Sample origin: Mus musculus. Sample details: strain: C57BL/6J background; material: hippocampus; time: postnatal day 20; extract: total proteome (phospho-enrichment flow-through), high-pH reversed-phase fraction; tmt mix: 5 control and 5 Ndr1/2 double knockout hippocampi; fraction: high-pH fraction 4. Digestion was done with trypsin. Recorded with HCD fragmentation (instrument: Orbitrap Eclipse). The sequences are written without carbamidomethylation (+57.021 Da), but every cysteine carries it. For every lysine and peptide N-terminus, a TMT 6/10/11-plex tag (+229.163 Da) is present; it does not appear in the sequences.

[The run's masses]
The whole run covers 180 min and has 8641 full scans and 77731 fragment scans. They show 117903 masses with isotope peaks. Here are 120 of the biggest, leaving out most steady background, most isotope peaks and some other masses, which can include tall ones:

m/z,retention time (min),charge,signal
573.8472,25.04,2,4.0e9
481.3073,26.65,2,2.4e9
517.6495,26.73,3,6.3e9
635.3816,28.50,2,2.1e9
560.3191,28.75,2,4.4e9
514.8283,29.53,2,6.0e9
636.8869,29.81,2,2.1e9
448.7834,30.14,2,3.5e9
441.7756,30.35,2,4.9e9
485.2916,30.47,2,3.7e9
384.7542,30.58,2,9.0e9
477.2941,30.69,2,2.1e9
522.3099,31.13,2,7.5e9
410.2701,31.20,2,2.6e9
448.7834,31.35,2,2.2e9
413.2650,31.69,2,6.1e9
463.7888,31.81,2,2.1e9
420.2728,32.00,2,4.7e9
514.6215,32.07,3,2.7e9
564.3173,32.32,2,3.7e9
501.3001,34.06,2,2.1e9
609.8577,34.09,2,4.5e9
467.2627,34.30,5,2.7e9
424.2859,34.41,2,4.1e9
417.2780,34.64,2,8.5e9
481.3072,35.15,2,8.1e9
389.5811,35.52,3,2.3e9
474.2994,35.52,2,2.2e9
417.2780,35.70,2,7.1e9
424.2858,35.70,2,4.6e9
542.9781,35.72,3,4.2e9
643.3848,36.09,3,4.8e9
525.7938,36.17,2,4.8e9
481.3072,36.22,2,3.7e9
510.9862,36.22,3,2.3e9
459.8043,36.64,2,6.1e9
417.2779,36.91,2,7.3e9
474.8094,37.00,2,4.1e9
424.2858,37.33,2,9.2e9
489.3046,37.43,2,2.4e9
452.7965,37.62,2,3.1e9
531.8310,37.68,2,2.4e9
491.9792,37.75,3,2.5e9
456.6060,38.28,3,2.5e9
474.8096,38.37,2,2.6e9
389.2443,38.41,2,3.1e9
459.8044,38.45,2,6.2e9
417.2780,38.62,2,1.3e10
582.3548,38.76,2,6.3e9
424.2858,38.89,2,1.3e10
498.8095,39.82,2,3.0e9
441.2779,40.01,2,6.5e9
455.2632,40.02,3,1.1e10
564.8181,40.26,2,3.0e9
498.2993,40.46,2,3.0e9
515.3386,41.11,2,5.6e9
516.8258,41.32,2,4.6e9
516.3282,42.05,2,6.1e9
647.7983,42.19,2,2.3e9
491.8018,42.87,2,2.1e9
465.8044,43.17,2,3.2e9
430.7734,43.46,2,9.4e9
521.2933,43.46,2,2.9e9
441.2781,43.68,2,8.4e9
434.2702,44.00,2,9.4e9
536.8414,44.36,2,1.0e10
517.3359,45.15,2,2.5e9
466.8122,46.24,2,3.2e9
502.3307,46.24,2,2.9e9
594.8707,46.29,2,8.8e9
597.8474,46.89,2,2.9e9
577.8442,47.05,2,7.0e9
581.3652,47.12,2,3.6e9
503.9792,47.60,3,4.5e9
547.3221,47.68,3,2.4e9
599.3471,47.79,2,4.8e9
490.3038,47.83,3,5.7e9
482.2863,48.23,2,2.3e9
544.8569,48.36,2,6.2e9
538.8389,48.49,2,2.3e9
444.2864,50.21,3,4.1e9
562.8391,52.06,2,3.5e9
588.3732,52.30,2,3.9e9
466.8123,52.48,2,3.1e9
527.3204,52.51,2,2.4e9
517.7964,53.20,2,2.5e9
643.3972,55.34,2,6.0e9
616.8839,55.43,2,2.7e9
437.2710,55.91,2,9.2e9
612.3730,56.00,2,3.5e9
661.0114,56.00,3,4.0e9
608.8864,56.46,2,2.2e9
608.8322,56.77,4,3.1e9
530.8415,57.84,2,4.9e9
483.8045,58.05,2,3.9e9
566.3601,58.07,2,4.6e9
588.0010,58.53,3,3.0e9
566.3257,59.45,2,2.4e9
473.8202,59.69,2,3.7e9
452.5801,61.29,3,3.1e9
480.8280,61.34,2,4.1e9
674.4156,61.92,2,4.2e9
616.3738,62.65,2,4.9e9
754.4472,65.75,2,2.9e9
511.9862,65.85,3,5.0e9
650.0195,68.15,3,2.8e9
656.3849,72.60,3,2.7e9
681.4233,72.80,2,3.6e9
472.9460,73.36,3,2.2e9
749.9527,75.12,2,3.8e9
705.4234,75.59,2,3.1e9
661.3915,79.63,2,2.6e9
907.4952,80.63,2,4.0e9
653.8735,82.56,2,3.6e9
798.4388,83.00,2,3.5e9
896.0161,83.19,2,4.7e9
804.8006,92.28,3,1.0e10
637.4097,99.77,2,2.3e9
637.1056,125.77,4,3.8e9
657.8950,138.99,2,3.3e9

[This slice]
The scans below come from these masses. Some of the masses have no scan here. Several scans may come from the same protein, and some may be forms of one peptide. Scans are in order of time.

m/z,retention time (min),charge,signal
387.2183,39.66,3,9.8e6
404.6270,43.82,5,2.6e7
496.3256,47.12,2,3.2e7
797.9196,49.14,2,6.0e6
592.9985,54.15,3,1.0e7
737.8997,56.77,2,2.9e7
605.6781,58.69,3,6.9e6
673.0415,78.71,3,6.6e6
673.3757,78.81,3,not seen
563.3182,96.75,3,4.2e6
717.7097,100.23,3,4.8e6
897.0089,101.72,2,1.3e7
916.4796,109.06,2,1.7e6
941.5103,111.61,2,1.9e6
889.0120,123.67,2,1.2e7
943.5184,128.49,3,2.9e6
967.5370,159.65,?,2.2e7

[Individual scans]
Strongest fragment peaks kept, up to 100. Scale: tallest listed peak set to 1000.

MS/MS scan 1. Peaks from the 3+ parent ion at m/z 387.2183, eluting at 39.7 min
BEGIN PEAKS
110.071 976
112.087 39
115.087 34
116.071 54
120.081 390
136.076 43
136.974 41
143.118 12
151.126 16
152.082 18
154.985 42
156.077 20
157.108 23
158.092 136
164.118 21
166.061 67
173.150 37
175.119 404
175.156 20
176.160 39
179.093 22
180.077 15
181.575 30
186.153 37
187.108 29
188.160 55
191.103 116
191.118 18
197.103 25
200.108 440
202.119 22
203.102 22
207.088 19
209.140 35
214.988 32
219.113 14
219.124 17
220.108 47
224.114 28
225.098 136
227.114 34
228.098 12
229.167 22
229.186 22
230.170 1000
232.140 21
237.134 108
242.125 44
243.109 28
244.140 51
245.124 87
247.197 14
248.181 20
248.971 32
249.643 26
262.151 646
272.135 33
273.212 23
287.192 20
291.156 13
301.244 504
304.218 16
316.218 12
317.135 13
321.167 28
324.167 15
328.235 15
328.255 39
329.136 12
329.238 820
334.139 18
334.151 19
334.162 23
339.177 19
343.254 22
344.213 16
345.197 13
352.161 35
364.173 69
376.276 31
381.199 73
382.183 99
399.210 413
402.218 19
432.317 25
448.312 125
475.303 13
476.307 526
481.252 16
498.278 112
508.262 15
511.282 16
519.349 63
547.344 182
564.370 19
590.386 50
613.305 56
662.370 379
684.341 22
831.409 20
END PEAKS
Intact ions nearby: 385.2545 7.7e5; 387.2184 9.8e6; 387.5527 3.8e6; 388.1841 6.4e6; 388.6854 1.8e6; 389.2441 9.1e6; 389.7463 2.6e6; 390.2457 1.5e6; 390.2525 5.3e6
Interpreted peaks:
* 175.119 = y1+
* 262.151 = y2+
* 399.210 = y3+
* 200.108 = y3++
* 498.278 = y4+
* 249.643 = y4++
* 613.305 = y5+
* 684.341 = y6+
* 831.409 = y7+
* 329.238 = b1+
* 476.307 = b2+
* 547.344 = b3+
* 662.370 = b4+
* 157.108 = y1-H2O+
* 158.092 = y1-NH3+
* 244.140 = y2-H2O+
* 245.124 = y2-NH3+
* 381.199 = y3-H2O+
* 382.183 = y3-NH3+
* 191.103 = y3-H2O++
* 481.252 = y4-NH3+
* 334.162 = y6-NH3++
* 301.244 = a1+
* 448.312 = a2+
* 519.349 = a3+
* 191.118 = int. FA-CO
* 197.103 = int. HS-CO
* 207.088 = int. HS-H2O
* 209.140 = int. VH-CO
* 219.113 = int. FA
* 225.098 = int. HS
* 237.134 = int. VH
* 324.167 = int. VHS
* 334.139 = int. FAD
* 352.161 = int. DVH
* 110.071 = H immonium
* 112.087 = R-NH3 immonium
* 120.081 = F immonium
* 230.170 = cleaved tag
Best candidate: VFADVHSR - 99%

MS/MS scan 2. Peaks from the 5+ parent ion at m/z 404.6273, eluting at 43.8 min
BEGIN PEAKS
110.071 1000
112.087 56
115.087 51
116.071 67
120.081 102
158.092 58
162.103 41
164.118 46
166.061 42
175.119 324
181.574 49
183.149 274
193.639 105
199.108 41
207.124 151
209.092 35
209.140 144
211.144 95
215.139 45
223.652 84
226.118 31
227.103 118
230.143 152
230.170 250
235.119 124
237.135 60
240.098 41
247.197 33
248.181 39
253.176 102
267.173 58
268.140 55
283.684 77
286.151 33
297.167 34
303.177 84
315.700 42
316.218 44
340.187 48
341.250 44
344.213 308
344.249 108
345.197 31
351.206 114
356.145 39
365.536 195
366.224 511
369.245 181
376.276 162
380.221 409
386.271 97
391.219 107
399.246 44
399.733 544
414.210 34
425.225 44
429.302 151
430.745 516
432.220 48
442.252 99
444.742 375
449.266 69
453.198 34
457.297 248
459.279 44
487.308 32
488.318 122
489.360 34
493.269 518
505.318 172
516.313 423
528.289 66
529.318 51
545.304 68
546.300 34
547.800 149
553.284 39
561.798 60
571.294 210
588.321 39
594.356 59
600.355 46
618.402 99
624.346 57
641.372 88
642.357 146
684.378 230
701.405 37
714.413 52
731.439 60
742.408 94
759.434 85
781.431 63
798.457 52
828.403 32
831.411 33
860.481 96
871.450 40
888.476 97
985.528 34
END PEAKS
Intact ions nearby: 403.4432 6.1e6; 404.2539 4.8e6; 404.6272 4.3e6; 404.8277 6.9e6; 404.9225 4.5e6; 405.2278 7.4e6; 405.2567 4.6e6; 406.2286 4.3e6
Interpreted peaks:
* 175.119 = y1+
* 459.279 = y3+
* 230.143 = y3++
* 588.321 = y4+
* 701.405 = y5+
* 351.206 = y5++
* 798.457 = y6+
* 399.733 = y6++
* 449.266 = y7++
* 386.271 = b1+
* 193.639 = b1++
* 267.173 = b2++
* 315.700 = b3++
* 759.434 = b4+
* 380.221 = b4++
* 888.476 = b5+
* 444.742 = b5++
* 985.528 = b6+
* 493.269 = b6++
* 561.798 = b7++
* 158.092 = y1-NH3+
* 442.252 = y3-NH3+
* 571.294 = y4-NH3+
* 286.151 = y4-NH3++
* 684.378 = y5-NH3+
* 781.431 = y6-NH3+
* 391.219 = y6-NH3++
* 516.313 = b2-NH3+
* 742.408 = b4-NH3+
* 871.450 = b5-NH3+
* 553.284 = b7-NH3++
* 731.439 = a4+
* 860.481 = a5+
* 183.149 = int. PL-CO
* 199.108 = int. PE-CO
* 207.124 = int. PH-CO
* 209.092 = int. PE-H2O
* 209.140 = int. HV-CO
* 211.144 = int. PL
* 227.103 = int. PE
* 235.119 = int. PH
* 237.135 = int. HV
* 340.187 = int. PLE
* 356.145 = int. PEE
* 414.210 = int. EQR
* 453.198 = int. PEEP
* 624.346 = int. PLEQR
* 110.071 = H immonium
* 112.087 = R-NH3 immonium
* 120.081 = F immonium
* 230.170 = cleaved tag
Best candidate: RFPEEPHVPLEQRR - 98%

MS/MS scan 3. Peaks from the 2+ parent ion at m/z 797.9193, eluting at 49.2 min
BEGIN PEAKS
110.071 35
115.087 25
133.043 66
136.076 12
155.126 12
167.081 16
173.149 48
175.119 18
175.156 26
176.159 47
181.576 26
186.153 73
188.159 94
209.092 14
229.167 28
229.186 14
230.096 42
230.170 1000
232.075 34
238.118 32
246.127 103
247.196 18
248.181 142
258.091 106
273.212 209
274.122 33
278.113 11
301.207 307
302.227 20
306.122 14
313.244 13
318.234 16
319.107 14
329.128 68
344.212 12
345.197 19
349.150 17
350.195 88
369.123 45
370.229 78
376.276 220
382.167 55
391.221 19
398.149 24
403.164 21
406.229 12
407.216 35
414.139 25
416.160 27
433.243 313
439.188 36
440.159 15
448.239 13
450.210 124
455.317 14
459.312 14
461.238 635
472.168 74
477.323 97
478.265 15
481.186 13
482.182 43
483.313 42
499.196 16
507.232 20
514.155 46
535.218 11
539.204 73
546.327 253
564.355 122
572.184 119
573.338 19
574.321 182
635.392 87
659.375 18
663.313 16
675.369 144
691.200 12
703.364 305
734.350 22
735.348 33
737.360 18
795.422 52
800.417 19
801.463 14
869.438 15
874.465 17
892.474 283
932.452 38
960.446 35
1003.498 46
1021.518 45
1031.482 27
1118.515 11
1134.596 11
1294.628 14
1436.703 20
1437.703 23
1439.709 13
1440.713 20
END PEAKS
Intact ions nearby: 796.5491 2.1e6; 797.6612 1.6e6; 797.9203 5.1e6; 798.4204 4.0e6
Interpreted peaks:
* 376.276 = y1+
* 477.323 = y2+
* 564.355 = y3+
* 635.392 = y4+
* 795.422 = y5+
* 892.474 = y6+
* 1021.518 = y7+
* 1134.596 = y8+
* 1294.628 = y9+
* 301.207 = b1+
* 461.238 = b2+
* 574.321 = b3+
* 703.364 = b4+
* 800.417 = b5+
* 960.446 = b6+
* 1031.482 = b7+
* 1118.515 = b8+
* 459.312 = y2-H2O+
* 874.465 = y6-H2O+
* 1003.498 = y7-H2O+
* 273.212 = a1+
* 433.243 = a2+
* 546.327 = a3+
* 675.369 = a4+
* 932.452 = a6+
* 230.096 = int. PC-CO
* 232.075 = int. CA
* 246.127 = int. CI-CO
* 258.091 = int. PC
* 274.122 = int. CI
* 319.107 = int. CAS
* 329.128 = int. PCA
* 403.164 = int. CIE
* 416.160 = int. PCAS
* 133.043 = C(cam) immonium
* 230.170 = cleaved tag
Best candidate: ACIEPCASTK - 99%

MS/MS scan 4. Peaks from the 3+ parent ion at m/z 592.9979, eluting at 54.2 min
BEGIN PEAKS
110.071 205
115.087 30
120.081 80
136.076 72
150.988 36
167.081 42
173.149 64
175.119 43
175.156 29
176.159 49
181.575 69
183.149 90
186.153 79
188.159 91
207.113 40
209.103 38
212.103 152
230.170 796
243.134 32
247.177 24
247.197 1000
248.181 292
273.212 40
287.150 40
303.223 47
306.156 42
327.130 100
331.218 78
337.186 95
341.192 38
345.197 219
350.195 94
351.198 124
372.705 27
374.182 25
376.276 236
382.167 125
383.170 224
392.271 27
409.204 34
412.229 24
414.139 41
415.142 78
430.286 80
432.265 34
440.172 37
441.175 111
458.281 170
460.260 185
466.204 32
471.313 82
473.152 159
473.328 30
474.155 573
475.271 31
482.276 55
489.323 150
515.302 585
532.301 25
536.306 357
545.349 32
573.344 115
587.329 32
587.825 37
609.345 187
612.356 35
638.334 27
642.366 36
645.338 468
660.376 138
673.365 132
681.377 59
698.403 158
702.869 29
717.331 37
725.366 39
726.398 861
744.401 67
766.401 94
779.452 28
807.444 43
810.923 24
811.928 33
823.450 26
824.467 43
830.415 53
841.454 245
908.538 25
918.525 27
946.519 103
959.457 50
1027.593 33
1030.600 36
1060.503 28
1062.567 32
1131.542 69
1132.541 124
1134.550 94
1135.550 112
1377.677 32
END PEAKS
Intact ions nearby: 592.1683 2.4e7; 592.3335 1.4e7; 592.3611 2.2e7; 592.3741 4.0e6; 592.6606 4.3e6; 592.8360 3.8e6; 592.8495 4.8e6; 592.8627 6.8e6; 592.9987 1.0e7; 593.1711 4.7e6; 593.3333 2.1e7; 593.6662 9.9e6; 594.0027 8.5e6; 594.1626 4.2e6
Interpreted peaks:
* 376.276 = y1+
* 536.306 = y2+
* 673.365 = y3+
* 337.186 = y3++
* 744.401 = y4+
* 372.705 = y4++
* 841.454 = y5+
* 345.197 = b1+
* 458.281 = b2+
* 515.302 = b3+
* 612.356 = b4+
* 726.398 = b5+
* 823.450 = b6+
* 918.525 = b7-H2O+
* 430.286 = a2+
* 698.403 = a5+
* 587.329 = prec-NH3+++
* 306.156 = int. PAH
* 110.071 = H immonium
* 230.170 = cleaved tag
Best candidate: DLGPNPIPAHCK - 99%

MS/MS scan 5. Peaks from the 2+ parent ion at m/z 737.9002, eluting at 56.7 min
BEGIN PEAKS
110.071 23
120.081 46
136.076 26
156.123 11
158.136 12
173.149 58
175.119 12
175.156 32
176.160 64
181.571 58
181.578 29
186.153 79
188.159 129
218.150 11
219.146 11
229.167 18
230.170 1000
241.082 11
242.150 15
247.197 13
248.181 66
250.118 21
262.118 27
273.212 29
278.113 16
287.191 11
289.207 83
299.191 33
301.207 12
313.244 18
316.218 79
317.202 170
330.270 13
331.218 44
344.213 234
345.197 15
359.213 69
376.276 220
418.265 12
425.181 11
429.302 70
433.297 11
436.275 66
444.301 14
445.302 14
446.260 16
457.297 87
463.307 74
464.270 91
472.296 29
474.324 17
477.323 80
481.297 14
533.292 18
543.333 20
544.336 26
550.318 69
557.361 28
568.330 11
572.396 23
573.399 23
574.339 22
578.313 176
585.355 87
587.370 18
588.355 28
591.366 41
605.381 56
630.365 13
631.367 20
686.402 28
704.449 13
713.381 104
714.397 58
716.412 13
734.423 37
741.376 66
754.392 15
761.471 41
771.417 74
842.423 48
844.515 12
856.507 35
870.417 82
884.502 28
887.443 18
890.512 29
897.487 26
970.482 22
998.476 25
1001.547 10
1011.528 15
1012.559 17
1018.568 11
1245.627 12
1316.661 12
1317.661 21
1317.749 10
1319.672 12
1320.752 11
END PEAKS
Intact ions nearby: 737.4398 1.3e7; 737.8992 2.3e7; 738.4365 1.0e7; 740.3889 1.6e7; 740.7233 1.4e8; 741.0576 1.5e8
Interpreted peaks:
* 376.276 = y1+
* 477.323 = y2+
* 605.381 = y3+
* 734.423 = y4+
* 897.487 = y5+
* 1011.528 = y6+
* 317.202 = b1+
* 464.270 = b2+
* 578.313 = b3+
* 741.376 = b4+
* 870.417 = b5+
* 998.476 = b6+
* 587.370 = y3-H2O+
* 588.355 = y3-NH3+
* 716.412 = y4-H2O+
* 446.260 = b2-H2O+
* 289.207 = a1+
* 436.275 = a2+
* 550.318 = a3+
* 713.381 = a4+
* 842.423 = a5+
* 970.482 = a6+
* 425.181 = int. FNY
* 120.081 = F immonium
* 136.076 = Y immonium
* 230.170 = cleaved tag
Best candidate: SFNYEQTK - 99%
Probably co-isolated: NLQEGLQSK [z=2] - b2+ 457.297, y2+ 463.307, b3+ 585.355, y3+ 591.366, y4+ 704.449, b4+ 714.397, y5+ 761.471, b5+ 771.417, b6+ 884.502, y6+ 890.512, b7+ 1012.559, y7+ 1018.568

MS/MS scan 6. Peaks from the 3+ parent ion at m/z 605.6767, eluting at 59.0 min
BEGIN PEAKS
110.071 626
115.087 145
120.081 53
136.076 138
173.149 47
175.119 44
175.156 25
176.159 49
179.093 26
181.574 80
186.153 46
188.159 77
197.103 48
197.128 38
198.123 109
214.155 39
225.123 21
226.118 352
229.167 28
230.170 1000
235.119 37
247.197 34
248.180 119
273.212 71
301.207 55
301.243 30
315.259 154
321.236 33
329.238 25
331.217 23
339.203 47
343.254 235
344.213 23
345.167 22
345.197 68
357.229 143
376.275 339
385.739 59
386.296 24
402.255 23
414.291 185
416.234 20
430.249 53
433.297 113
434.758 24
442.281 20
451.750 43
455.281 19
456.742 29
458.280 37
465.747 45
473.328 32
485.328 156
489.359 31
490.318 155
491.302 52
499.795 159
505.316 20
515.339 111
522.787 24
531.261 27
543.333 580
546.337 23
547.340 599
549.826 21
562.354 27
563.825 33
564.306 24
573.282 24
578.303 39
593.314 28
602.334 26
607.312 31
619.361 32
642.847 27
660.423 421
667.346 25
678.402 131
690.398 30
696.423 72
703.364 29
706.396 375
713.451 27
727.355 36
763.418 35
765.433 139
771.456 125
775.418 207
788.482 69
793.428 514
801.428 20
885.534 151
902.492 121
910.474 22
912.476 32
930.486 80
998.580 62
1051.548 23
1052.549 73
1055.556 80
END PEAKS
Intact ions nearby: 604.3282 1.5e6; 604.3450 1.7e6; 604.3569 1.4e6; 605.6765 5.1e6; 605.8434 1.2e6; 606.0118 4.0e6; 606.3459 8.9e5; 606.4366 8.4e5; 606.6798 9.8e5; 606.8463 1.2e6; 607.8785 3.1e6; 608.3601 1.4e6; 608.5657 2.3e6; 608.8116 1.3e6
Interpreted peaks:
* 376.275 = y1+
* 433.297 = y2+
* 490.318 = y3+
* 547.340 = y4+
* 660.423 = y5+
* 788.482 = y6+
* 885.534 = y7+
* 343.254 = b1+
* 414.291 = b2+
* 543.333 = b3+
* 706.396 = b4+
* 793.428 = b5+
* 930.486 = b6+
* 465.747 = b6++
* 578.303 = b8++
* 771.456 = y6-NH3+
* 434.758 = y7-NH3++
* 775.418 = b5-H2O+
* 912.476 = b6-H2O+
* 456.742 = b6-H2O++
* 315.259 = a1+
* 386.296 = a2+
* 515.339 = a3+
* 678.402 = a4+
* 765.433 = a5+
* 902.492 = a6+
* 198.123 = int. PQ-CO
* 226.118 = int. PQ
* 235.119 = int. HP
* 339.203 = int. PQL
* 110.071 = H immonium
* 136.076 = Y immonium
* 230.170 = cleaved tag
Best candidate: IAEYSHPQLGGGK - 99%

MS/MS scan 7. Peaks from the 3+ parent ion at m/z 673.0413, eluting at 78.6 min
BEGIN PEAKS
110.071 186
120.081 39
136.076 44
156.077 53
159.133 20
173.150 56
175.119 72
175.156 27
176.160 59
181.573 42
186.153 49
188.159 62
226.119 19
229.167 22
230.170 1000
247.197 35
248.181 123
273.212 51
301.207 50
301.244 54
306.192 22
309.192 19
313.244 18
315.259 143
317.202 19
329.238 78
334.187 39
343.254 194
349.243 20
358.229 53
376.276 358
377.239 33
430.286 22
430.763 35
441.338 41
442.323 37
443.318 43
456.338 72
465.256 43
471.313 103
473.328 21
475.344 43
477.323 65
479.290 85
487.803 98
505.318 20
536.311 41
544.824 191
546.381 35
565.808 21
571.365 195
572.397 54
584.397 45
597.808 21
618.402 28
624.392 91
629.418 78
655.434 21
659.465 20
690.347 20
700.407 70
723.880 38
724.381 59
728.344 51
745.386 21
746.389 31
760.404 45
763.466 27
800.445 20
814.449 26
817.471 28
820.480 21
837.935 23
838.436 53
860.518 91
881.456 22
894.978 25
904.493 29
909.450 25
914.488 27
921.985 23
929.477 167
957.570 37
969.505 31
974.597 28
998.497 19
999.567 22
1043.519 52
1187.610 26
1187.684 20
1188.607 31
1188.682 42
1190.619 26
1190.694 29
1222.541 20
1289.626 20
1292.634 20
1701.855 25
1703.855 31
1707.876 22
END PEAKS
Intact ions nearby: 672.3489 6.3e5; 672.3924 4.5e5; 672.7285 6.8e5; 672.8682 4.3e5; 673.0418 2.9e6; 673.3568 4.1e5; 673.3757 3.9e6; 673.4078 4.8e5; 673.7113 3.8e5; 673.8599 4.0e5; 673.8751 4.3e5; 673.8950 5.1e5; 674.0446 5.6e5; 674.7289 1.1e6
Interpreted peaks:
* 376.276 = y1+
* 477.323 = y2+
* 624.392 = y3+
* 974.597 = y6+
* 487.803 = y6++
* 544.824 = y7++
* 723.880 = y10++
* 837.935 = y12++
* 343.254 = b1+
* 456.338 = b2+
* 571.365 = b3+
* 700.407 = b4+
* 814.449 = b5+
* 929.477 = b6+
* 1043.519 = b7+
* 763.466 = y4-NH3+
* 860.518 = y5-NH3+
* 430.763 = y5-NH3++
* 957.570 = y6-NH3+
* 479.290 = y6-NH3++
* 536.311 = y7-NH3++
* 315.259 = a1+
* 465.256 = int. NPPR
* 120.081 = F immonium
* 230.170 = cleaved tag
* 724.381 = y10++ M+1
Best candidate: ILDENDNPPRFTK - 99%

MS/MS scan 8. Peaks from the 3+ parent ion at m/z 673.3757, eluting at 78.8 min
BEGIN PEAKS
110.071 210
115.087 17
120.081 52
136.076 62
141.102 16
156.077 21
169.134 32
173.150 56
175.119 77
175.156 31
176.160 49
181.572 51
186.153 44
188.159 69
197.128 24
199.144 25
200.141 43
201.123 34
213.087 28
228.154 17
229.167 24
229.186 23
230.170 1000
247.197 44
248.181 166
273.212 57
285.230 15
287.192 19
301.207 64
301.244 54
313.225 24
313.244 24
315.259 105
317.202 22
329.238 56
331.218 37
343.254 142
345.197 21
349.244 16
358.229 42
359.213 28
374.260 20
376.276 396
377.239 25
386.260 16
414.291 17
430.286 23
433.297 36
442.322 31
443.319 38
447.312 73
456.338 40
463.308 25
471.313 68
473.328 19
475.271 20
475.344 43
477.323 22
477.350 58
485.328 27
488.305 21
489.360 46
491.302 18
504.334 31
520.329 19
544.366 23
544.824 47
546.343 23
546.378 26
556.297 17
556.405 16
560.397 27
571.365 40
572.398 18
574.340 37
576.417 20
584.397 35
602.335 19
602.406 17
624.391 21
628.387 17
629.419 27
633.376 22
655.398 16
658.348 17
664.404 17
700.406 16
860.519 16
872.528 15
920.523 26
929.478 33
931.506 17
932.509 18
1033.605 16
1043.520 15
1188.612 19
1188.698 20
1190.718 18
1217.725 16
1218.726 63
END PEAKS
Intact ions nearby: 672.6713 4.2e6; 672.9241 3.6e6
Interpreted peaks:
* 376.276 = y1+
* 477.323 = y2+
* 624.391 = y3+
* 544.824 = y7++
* 602.335 = y8++
* 343.254 = b1+
* 456.338 = b2+
* 571.365 = b3+
* 700.406 = b4+
* 929.478 = b6+
* 1043.520 = b7+
* 860.519 = y5-NH3+
* 315.259 = a1+
* 120.081 = F immonium
* 230.170 = cleaved tag
Best candidate: ILDENDNPPRFTK via the M+1 peak - 99%

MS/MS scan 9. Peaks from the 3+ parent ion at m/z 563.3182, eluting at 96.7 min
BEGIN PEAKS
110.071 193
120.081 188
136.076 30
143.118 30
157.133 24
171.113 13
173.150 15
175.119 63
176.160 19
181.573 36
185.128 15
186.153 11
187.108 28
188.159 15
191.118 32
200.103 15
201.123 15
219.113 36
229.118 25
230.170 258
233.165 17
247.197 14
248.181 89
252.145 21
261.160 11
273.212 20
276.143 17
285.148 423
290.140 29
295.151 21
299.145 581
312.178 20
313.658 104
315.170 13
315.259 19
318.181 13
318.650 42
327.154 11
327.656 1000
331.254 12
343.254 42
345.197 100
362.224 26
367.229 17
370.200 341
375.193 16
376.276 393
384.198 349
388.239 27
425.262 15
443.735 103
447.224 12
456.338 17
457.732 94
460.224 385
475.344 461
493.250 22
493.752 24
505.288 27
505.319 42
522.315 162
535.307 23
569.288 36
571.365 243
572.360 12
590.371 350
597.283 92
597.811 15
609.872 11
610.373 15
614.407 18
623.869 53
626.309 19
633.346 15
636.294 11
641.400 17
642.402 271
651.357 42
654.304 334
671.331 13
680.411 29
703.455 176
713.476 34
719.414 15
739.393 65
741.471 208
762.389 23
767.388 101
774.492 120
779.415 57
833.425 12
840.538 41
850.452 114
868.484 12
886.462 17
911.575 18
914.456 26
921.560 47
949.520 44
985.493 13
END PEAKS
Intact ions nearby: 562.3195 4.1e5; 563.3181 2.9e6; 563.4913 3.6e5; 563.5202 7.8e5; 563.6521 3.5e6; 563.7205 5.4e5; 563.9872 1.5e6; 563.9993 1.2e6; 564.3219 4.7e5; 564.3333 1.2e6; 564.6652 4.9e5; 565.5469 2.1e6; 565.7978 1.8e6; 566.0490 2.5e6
Interpreted peaks:
* 376.276 = y1+
* 475.344 = y2+
* 590.371 = y3+
* 703.455 = y4+
* 774.492 = y5+
* 921.560 = y6+
* 345.197 = b1+
* 460.224 = b2+
* 597.283 = b3+
* 299.145 = b3++
* 654.304 = b4+
* 327.656 = b4++
* 767.388 = b5+
* 384.198 = b5++
* 914.456 = b6+
* 457.732 = b6++
* 985.493 = b7+
* 493.250 = b7++
* 572.360 = y3-H2O+
* 290.140 = b3-H2O++
* 636.294 = b4-H2O+
* 318.650 = b4-H2O++
* 375.193 = b5-H2O++
* 569.288 = a3+
* 626.309 = a4+
* 739.393 = a5+
* 886.462 = a6+
* 143.118 = int. GL-CO
* 157.133 = int. AL-CO
* 171.113 = int. GL
* 185.128 = int. AL
* 191.118 = int. FA-CO
* 201.123 = int. LD-CO
* 219.113 = int. FA
* 229.118 = int. LD
* 233.165 = int. LF-CO
* 261.160 = int. LF
* 318.181 = int. GLF
* 447.224 = int. FALD
* 110.071 = H immonium
* 120.081 = F immonium
* 230.170 = cleaved tag
* 493.752 = b7++ M+1
Best candidate: DDHGLFALDVK - 99%
Probably co-isolated: ILDAVVAQEPLHR [z=3] - y1+ 175.119, y2+ 312.178, y3+ 425.262, b2+ 456.338, y4+ 522.315, b3+ 571.365, b4+ 642.402, y5+ 651.357, b5+ 741.471, y6+ 779.415, b6+ 840.538, y7+ 850.452, b7+ 911.575, y8+ 949.520

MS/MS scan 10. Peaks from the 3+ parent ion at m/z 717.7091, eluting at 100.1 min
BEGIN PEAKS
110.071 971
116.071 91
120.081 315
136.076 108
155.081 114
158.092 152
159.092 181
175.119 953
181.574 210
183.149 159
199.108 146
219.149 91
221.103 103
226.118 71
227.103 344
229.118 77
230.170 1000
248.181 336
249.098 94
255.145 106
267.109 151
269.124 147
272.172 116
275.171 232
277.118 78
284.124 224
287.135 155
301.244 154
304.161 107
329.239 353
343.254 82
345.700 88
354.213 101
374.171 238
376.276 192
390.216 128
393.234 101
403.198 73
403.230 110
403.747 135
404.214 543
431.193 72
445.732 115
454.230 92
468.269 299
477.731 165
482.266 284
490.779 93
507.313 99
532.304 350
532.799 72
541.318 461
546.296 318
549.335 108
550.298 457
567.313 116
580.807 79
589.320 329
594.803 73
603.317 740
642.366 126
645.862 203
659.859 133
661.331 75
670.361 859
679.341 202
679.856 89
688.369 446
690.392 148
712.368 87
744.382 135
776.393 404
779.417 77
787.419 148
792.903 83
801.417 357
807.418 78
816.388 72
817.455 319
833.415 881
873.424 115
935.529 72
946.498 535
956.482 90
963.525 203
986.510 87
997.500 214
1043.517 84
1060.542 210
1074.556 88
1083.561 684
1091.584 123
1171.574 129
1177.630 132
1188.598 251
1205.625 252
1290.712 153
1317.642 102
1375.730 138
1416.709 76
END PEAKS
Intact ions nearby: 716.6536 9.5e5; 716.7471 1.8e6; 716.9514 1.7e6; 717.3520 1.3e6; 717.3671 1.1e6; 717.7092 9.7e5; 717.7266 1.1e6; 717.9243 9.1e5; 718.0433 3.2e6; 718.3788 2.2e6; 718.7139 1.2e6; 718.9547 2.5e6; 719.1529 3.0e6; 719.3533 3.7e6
Interpreted peaks:
* 175.119 = y1+
* 304.161 = y2+
* 403.230 = y3+
* 550.298 = y4+
* 679.341 = y5+
* 776.393 = y6+
* 833.415 = y7+
* 946.498 = y8+
* 1060.542 = y9+
* 1188.598 = y10+
* 594.803 = y10++
* 1317.642 = y11+
* 1416.709 = y12+
* 393.234 = b1+
* 549.335 = b2+
* 275.171 = b2++
* 963.525 = b5+
* 482.266 = b5++
* 1091.584 = b6+
* 546.296 = b6++
* 1205.625 = b7+
* 603.317 = b7++
* 659.859 = b8++
* 1375.730 = b9+
* 688.369 = b9++
* 801.417 = b11++
* 158.092 = y1-NH3+
* 287.135 = y2-NH3+
* 661.331 = y5-H2O+
* 816.388 = y7-NH3+
* 1043.517 = y9-NH3+
* 1171.574 = y10-NH3+
* 532.304 = b2-NH3+
* 817.455 = b4-NH3+
* 1074.556 = b6-NH3+
* 679.856 = b9-NH3++
* 792.903 = b11-NH3++
* 935.529 = a5+
* 1177.630 = a7+
* 155.081 = int. GP
* 199.108 = int. PE-CO
* 227.103 = int. PE
* 229.118 = int. VE
* 277.118 = int. EF
* 284.124 = int. GPE
* 374.171 = int. PEF
* 431.193 = int. GPEF
* 120.081 = F immonium
* 136.076 = Y immonium
* 159.092 = W immonium
* 230.170 = cleaved tag
Best candidate: YRWVEQNLGPEFVER - 99%

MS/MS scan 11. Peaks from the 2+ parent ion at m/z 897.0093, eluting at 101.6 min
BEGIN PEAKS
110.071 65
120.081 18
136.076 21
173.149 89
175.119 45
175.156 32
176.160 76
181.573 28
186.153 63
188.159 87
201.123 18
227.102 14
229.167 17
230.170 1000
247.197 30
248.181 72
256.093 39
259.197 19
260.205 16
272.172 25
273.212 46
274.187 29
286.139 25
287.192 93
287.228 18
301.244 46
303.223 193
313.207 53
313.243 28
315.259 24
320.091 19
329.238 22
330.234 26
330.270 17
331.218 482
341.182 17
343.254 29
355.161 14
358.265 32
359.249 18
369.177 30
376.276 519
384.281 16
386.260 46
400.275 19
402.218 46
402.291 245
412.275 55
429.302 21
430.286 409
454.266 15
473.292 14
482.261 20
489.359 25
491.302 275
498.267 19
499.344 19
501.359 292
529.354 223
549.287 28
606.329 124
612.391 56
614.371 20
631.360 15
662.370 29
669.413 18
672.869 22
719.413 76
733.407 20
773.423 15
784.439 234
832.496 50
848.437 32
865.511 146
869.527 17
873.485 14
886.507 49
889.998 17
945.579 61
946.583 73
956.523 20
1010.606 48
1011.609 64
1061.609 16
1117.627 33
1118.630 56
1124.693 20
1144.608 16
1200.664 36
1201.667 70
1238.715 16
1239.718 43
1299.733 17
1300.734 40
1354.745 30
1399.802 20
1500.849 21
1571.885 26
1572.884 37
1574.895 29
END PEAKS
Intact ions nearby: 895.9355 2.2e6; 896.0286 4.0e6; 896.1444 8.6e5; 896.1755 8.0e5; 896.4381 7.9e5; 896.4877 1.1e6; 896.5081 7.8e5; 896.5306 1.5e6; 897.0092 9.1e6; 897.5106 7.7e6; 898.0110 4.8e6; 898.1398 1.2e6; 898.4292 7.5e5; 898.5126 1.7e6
Interpreted peaks:
* 376.276 = y1+
* 491.302 = y2+
* 606.329 = y3+
* 719.413 = y4+
* 832.496 = y5+
* 945.579 = y6+
* 473.292 = y6++
* 1117.627 = y8+
* 331.218 = b1+
* 430.286 = b2+
* 529.354 = b3+
* 733.407 = b5+
* 848.437 = b6+
* 358.265 = y1-H2O+
* 359.249 = y1-NH3+
* 1200.664 = y9-CH4SO+
* 1299.733 = y10-CH4SO+
* 412.275 = b2-H2O+
* 612.391 = b4-CH4SO+
* 669.413 = b5-CH4SO+
* 784.439 = b6-CH4SO+
* 1010.606 = b8-CH4SO+
* 1238.715 = b10-CH4SO+
* 303.223 = a1+
* 402.291 = a2+
* 501.359 = a3+
* 286.139 = int. GDL
* 320.091 = int. M[+15.9949]GD
* 230.170 = cleaved tag
* 946.583 = y6+ M+1
Best candidate: TVVM[+15.9949]GDLLIDDK - 99%

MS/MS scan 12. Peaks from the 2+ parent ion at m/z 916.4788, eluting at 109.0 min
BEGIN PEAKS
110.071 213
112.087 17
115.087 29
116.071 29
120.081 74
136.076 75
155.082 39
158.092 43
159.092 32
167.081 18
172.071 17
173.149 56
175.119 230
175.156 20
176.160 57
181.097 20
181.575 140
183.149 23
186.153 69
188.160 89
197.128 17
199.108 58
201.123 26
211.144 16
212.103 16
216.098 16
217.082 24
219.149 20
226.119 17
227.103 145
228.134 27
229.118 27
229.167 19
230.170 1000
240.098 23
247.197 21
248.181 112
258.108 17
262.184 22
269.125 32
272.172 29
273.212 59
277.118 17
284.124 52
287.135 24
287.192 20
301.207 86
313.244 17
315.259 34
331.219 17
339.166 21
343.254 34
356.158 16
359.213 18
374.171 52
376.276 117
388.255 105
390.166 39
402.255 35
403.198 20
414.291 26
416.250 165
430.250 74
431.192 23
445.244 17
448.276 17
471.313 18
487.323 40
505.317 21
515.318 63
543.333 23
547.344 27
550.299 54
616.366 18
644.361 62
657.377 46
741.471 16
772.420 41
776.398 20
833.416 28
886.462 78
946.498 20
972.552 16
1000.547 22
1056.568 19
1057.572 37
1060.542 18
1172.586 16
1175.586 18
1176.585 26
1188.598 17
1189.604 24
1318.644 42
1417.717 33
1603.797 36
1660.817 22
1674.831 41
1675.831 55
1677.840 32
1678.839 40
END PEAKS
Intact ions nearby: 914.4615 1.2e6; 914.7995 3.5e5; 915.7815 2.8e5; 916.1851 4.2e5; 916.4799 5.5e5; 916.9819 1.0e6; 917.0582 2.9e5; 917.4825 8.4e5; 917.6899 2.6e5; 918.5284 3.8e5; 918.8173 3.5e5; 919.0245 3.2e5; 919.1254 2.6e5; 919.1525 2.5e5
Relative to scan 10, the neutral mass is about 319.16 Da lighter. Recurring here: that scan's y1+, y4+, y6+, y7+, y8+, y9+ and y10+. Shifted by that mass: that scan's b5+ to 644.361 (b3+ here), b6+ to 772.420 (b4+ here), b7+ to 886.462 (b5+ here), b9+ to 1056.568 (b7+ here).
Interpreted peaks:
* 175.119 = y1+
* 550.299 = y4+
* 776.398 = y6+
* 833.416 = y7+
* 946.498 = y8+
* 1060.542 = y9+
* 1188.598 = y10+
* 416.250 = b1+
* 515.318 = b2+
* 644.361 = b3+
* 772.420 = b4+
* 886.462 = b5+
* 1056.568 = b7+
* 158.092 = y1-NH3+
* 287.135 = y2-NH3+
* 388.255 = a1+
* 487.323 = a2+
* 616.366 = a3+
* 284.124 = int. GPE
* 356.158 = int. PEF-H2O
* 374.171 = int. PEF
* 431.192 = int. GPEF
* 112.087 = R-NH3 immonium
* 120.081 = F immonium
* 159.092 = W immonium
* 230.170 = cleaved tag
* 1189.604 = y10+ M+1
Best candidate: WVEQNLGPEFVER - 99%

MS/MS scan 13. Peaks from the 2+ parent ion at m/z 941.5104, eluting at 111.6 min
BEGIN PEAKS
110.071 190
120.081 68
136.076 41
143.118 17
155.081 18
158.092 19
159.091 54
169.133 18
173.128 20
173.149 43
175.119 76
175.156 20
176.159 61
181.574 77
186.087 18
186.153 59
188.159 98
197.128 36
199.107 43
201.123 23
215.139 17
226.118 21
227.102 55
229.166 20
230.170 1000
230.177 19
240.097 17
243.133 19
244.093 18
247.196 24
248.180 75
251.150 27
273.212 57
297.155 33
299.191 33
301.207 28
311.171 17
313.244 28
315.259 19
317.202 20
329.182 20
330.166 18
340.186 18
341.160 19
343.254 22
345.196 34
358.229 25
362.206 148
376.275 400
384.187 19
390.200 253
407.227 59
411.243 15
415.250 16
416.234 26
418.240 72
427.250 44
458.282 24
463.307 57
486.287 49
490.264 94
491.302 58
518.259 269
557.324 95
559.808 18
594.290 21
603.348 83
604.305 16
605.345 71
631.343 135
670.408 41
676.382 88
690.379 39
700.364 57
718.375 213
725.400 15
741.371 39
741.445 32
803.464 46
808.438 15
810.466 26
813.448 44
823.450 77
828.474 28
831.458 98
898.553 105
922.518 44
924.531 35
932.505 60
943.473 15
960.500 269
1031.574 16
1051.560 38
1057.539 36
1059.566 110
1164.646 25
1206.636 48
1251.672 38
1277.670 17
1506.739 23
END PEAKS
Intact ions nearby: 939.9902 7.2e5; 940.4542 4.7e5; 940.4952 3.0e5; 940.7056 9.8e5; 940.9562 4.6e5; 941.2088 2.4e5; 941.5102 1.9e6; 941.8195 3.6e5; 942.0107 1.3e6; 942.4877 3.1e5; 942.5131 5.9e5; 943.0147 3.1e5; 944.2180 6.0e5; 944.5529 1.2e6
Interpreted peaks:
* 376.275 = y1+
* 491.302 = y2+
* 605.345 = y3+
* 676.382 = y4+
* 823.450 = y5+
* 922.518 = y6+
* 1051.560 = y7+
* 1164.646 = y8+
* 1251.672 = y9+
* 390.200 = b1+
* 518.259 = b2+
* 631.343 = b3+
* 718.375 = b4+
* 831.458 = b5+
* 960.500 = b6+
* 1059.566 = b7+
* 1206.636 = b8+
* 1277.670 = b9+
* 1506.739 = b11+
* 700.364 = b4-H2O+
* 813.448 = b5-H2O+
* 943.473 = b6-NH3+
* 362.206 = a1+
* 490.264 = a2+
* 603.348 = a3+
* 690.379 = a4+
* 803.464 = a5+
* 1031.574 = a7+
* 932.505 = prec-H2O++
* 158.092 = int. AN-CO
* 173.128 = int. LS-CO
* 186.087 = int. AN
* 201.123 = int. LS
* 215.139 = int. LE-CO
* 243.133 = int. LE
* 311.171 = int. QLS-H2O
* 329.182 = int. QLS
* 330.166 = int. SLE
* 120.081 = F immonium
* 230.170 = cleaved tag
Best candidate: CQLSLEVFANDK - 99%

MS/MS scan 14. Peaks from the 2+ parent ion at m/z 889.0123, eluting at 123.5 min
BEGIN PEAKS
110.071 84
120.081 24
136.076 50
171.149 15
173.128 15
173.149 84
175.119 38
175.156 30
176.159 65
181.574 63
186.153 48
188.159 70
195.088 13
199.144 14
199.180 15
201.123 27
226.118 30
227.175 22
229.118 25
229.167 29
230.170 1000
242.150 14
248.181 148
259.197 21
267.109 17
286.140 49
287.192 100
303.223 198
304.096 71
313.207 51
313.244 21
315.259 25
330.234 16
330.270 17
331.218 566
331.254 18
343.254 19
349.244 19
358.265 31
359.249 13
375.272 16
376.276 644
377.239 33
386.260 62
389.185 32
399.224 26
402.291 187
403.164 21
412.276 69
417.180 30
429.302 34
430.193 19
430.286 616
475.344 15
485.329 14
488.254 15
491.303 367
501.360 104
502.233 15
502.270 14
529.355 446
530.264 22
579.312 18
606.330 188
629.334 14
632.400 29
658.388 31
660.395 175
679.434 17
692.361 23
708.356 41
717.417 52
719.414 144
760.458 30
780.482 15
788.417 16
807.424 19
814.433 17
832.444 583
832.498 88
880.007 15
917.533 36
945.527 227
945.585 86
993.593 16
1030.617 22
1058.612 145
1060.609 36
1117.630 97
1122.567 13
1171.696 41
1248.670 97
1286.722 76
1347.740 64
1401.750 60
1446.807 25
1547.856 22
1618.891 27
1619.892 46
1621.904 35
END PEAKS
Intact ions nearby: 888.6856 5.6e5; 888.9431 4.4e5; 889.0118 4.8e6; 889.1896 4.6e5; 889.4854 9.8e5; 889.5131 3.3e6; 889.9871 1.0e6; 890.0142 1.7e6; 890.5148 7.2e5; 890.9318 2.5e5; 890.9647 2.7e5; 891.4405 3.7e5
Against scan 11, this peptide measures about 15.99 Da lighter. Shared peaks include that scan's b3+, y1+, y2+, y3+, y4+, y5+, y6+ and y8+. Moved by the same mass: that scan's b5+ to 717.417, b6+ to 832.444.
Interpreted peaks:
* 376.276 = y1+
* 491.303 = y2+
* 606.330 = y3+
* 719.414 = y4+
* 832.498 = y5+
* 945.585 = y6+
* 1060.609 = y7+
* 1117.630 = y8+
* 1248.670 = y9+
* 1347.740 = y10+
* 1446.807 = y11+
* 331.218 = b1+
* 430.286 = b2+
* 529.355 = b3+
* 660.395 = b4+
* 717.417 = b5+
* 832.444 = b6+
* 945.527 = b7+
* 1058.612 = b8+
* 1171.696 = b9+
* 1286.722 = b10+
* 1401.750 = b11+
* 358.265 = y1-H2O+
* 359.249 = y1-NH3+
* 412.276 = b2-H2O+
* 814.433 = b6-H2O+
* 303.223 = a1+
* 402.291 = a2+
* 501.360 = a3+
* 632.400 = a4+
* 917.533 = a7+
* 1030.617 = a8+
* 880.007 = prec-H2O++
* 171.149 = int. VV-CO
* 199.144 = int. VV
* 199.180 = int. LL-CO
* 201.123 = int. DL-CO
* 227.175 = int. LL
* 229.118 = int. DL
* 286.140 = int. GDL
* 304.096 = int. MGD
* 399.224 = int. GDLL
* 403.164 = int. VMGD
* 417.180 = int. MGDL
* 230.170 = cleaved tag
Best candidate: TVVMGDLLIDDK - 99%

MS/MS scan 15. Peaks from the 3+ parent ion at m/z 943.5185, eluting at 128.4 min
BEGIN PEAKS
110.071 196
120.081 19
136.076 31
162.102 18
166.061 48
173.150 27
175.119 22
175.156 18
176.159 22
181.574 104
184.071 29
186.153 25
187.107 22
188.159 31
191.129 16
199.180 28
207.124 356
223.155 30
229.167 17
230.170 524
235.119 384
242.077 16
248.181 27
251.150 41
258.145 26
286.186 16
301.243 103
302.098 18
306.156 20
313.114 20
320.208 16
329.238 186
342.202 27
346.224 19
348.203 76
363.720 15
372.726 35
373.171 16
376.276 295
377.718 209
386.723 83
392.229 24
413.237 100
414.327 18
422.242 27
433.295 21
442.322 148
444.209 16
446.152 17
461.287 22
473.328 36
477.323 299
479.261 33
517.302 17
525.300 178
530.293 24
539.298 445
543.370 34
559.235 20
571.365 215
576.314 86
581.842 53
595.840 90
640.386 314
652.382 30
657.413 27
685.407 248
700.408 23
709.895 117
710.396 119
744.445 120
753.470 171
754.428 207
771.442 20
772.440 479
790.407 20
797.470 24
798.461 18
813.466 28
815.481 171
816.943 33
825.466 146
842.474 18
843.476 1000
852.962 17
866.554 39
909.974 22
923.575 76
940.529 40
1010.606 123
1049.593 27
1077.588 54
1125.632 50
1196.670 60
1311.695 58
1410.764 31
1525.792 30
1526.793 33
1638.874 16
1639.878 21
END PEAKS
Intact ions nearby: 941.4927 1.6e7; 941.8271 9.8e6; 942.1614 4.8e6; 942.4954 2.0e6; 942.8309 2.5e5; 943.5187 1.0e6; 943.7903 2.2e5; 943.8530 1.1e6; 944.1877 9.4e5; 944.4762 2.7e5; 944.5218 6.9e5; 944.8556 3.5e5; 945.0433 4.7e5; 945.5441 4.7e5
Interpreted peaks:
* 376.276 = y1+
* 477.323 = y2+
* 640.386 = y3+
* 753.470 = y4+
* 866.554 = y5+
* 923.575 = y6+
* 1010.606 = y7+
* 1125.632 = y8+
* 1196.670 = y9+
* 1311.695 = y10+
* 1410.764 = y11+
* 1525.792 = y12+
* 1638.874 = y13+
* 329.238 = b1+
* 442.322 = b2+
* 571.365 = b3+
* 685.407 = b4+
* 772.440 = b5+
* 843.476 = b6+
* 940.529 = b7+
* 1077.588 = b8+
* 539.298 = b8++
* 595.840 = b9++
* 652.382 = b10++
* 709.895 = b11++
* 816.943 = b13++
* 909.974 = b15++
* 754.428 = b5-H2O+
* 825.466 = b6-H2O+
* 530.293 = b8-H2O++
* 301.243 = a1+
* 414.327 = a2+
* 543.370 = a3+
* 657.413 = a4+
* 744.445 = a5+
* 815.481 = a6+
* 1049.593 = a8+
* 207.124 = int. PH-CO
* 223.155 = int. HL-CO
* 235.119 = int. PH
* 251.150 = int. HL
* 258.145 = int. SGL
* 302.098 = int. DAD
* 306.156 = int. APH
* 342.202 = int. LLD
* 348.203 = int. PHL
* 373.171 = int. DSGL
* 444.209 = int. LENS
* 461.287 = int. PHLL
* 479.261 = int. HLLD
* 576.314 = int. PHLLD
* 110.071 = H immonium
* 136.076 = Y immonium
* 230.170 = cleaved tag
* 710.396 = b11++ M+1
* 1526.793 = y12+ M+1
* 1639.878 = y13+ M+1
Best candidate: VLENSAPHLLDVDADSGLLYTK - 99%

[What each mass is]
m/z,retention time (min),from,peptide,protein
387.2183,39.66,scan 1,VFADVHSR,Pcdh17
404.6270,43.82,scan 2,RFPEEPHVPLEQRR,Nt5c
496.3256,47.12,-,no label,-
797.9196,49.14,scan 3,ACIEPCASTK,Pcdh17
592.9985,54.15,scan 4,DLGPNPIPAHCK,Pcdh17
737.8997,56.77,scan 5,SFNYEQTK,Pcdh17
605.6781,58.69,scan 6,IAEYSHPQLGGGK,Pcdh17
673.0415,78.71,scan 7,ILDENDNPPRFTK,Pcdh17
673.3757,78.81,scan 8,ILDENDNPPRFTK via the M+1 peak,Pcdh17
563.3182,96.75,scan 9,DDHGLFALDVK,Pcdh17
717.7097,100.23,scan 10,YRWVEQNLGPEFVER,Nt5c
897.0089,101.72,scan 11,TVVM[+15.9949]GDLLIDDK,Nt5c
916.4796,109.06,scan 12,WVEQNLGPEFVER,Nt5c
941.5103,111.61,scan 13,CQLSLEVFANDK,Pcdh17
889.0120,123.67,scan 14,TVVMGDLLIDDK,Nt5c
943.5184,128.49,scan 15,VLENSAPHLLDVDADSGLLYTK,Pcdh17
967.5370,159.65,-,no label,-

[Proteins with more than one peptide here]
- Scans 1, 3, 4, 5, 6, 7, 8, 9, 13 and 15: 9 peptides of Protocadherin 17 (Pcdh17, Q5HZI5). These scans cover residues 67-88, 103-114, 175-185, 326-337, 460-472, 537-544, 742-754, 1040-1049 and 1097-1104 of its 1157 residues.
- Scans 2, 10, 11, 12 and 14: 4 peptides of 5'(3')-deoxyribonucleotidase, cytosolic type (Nt5c, Q9JM14). These scans cover residues 31-44, 115-129 and 137-148 of its 200 residues.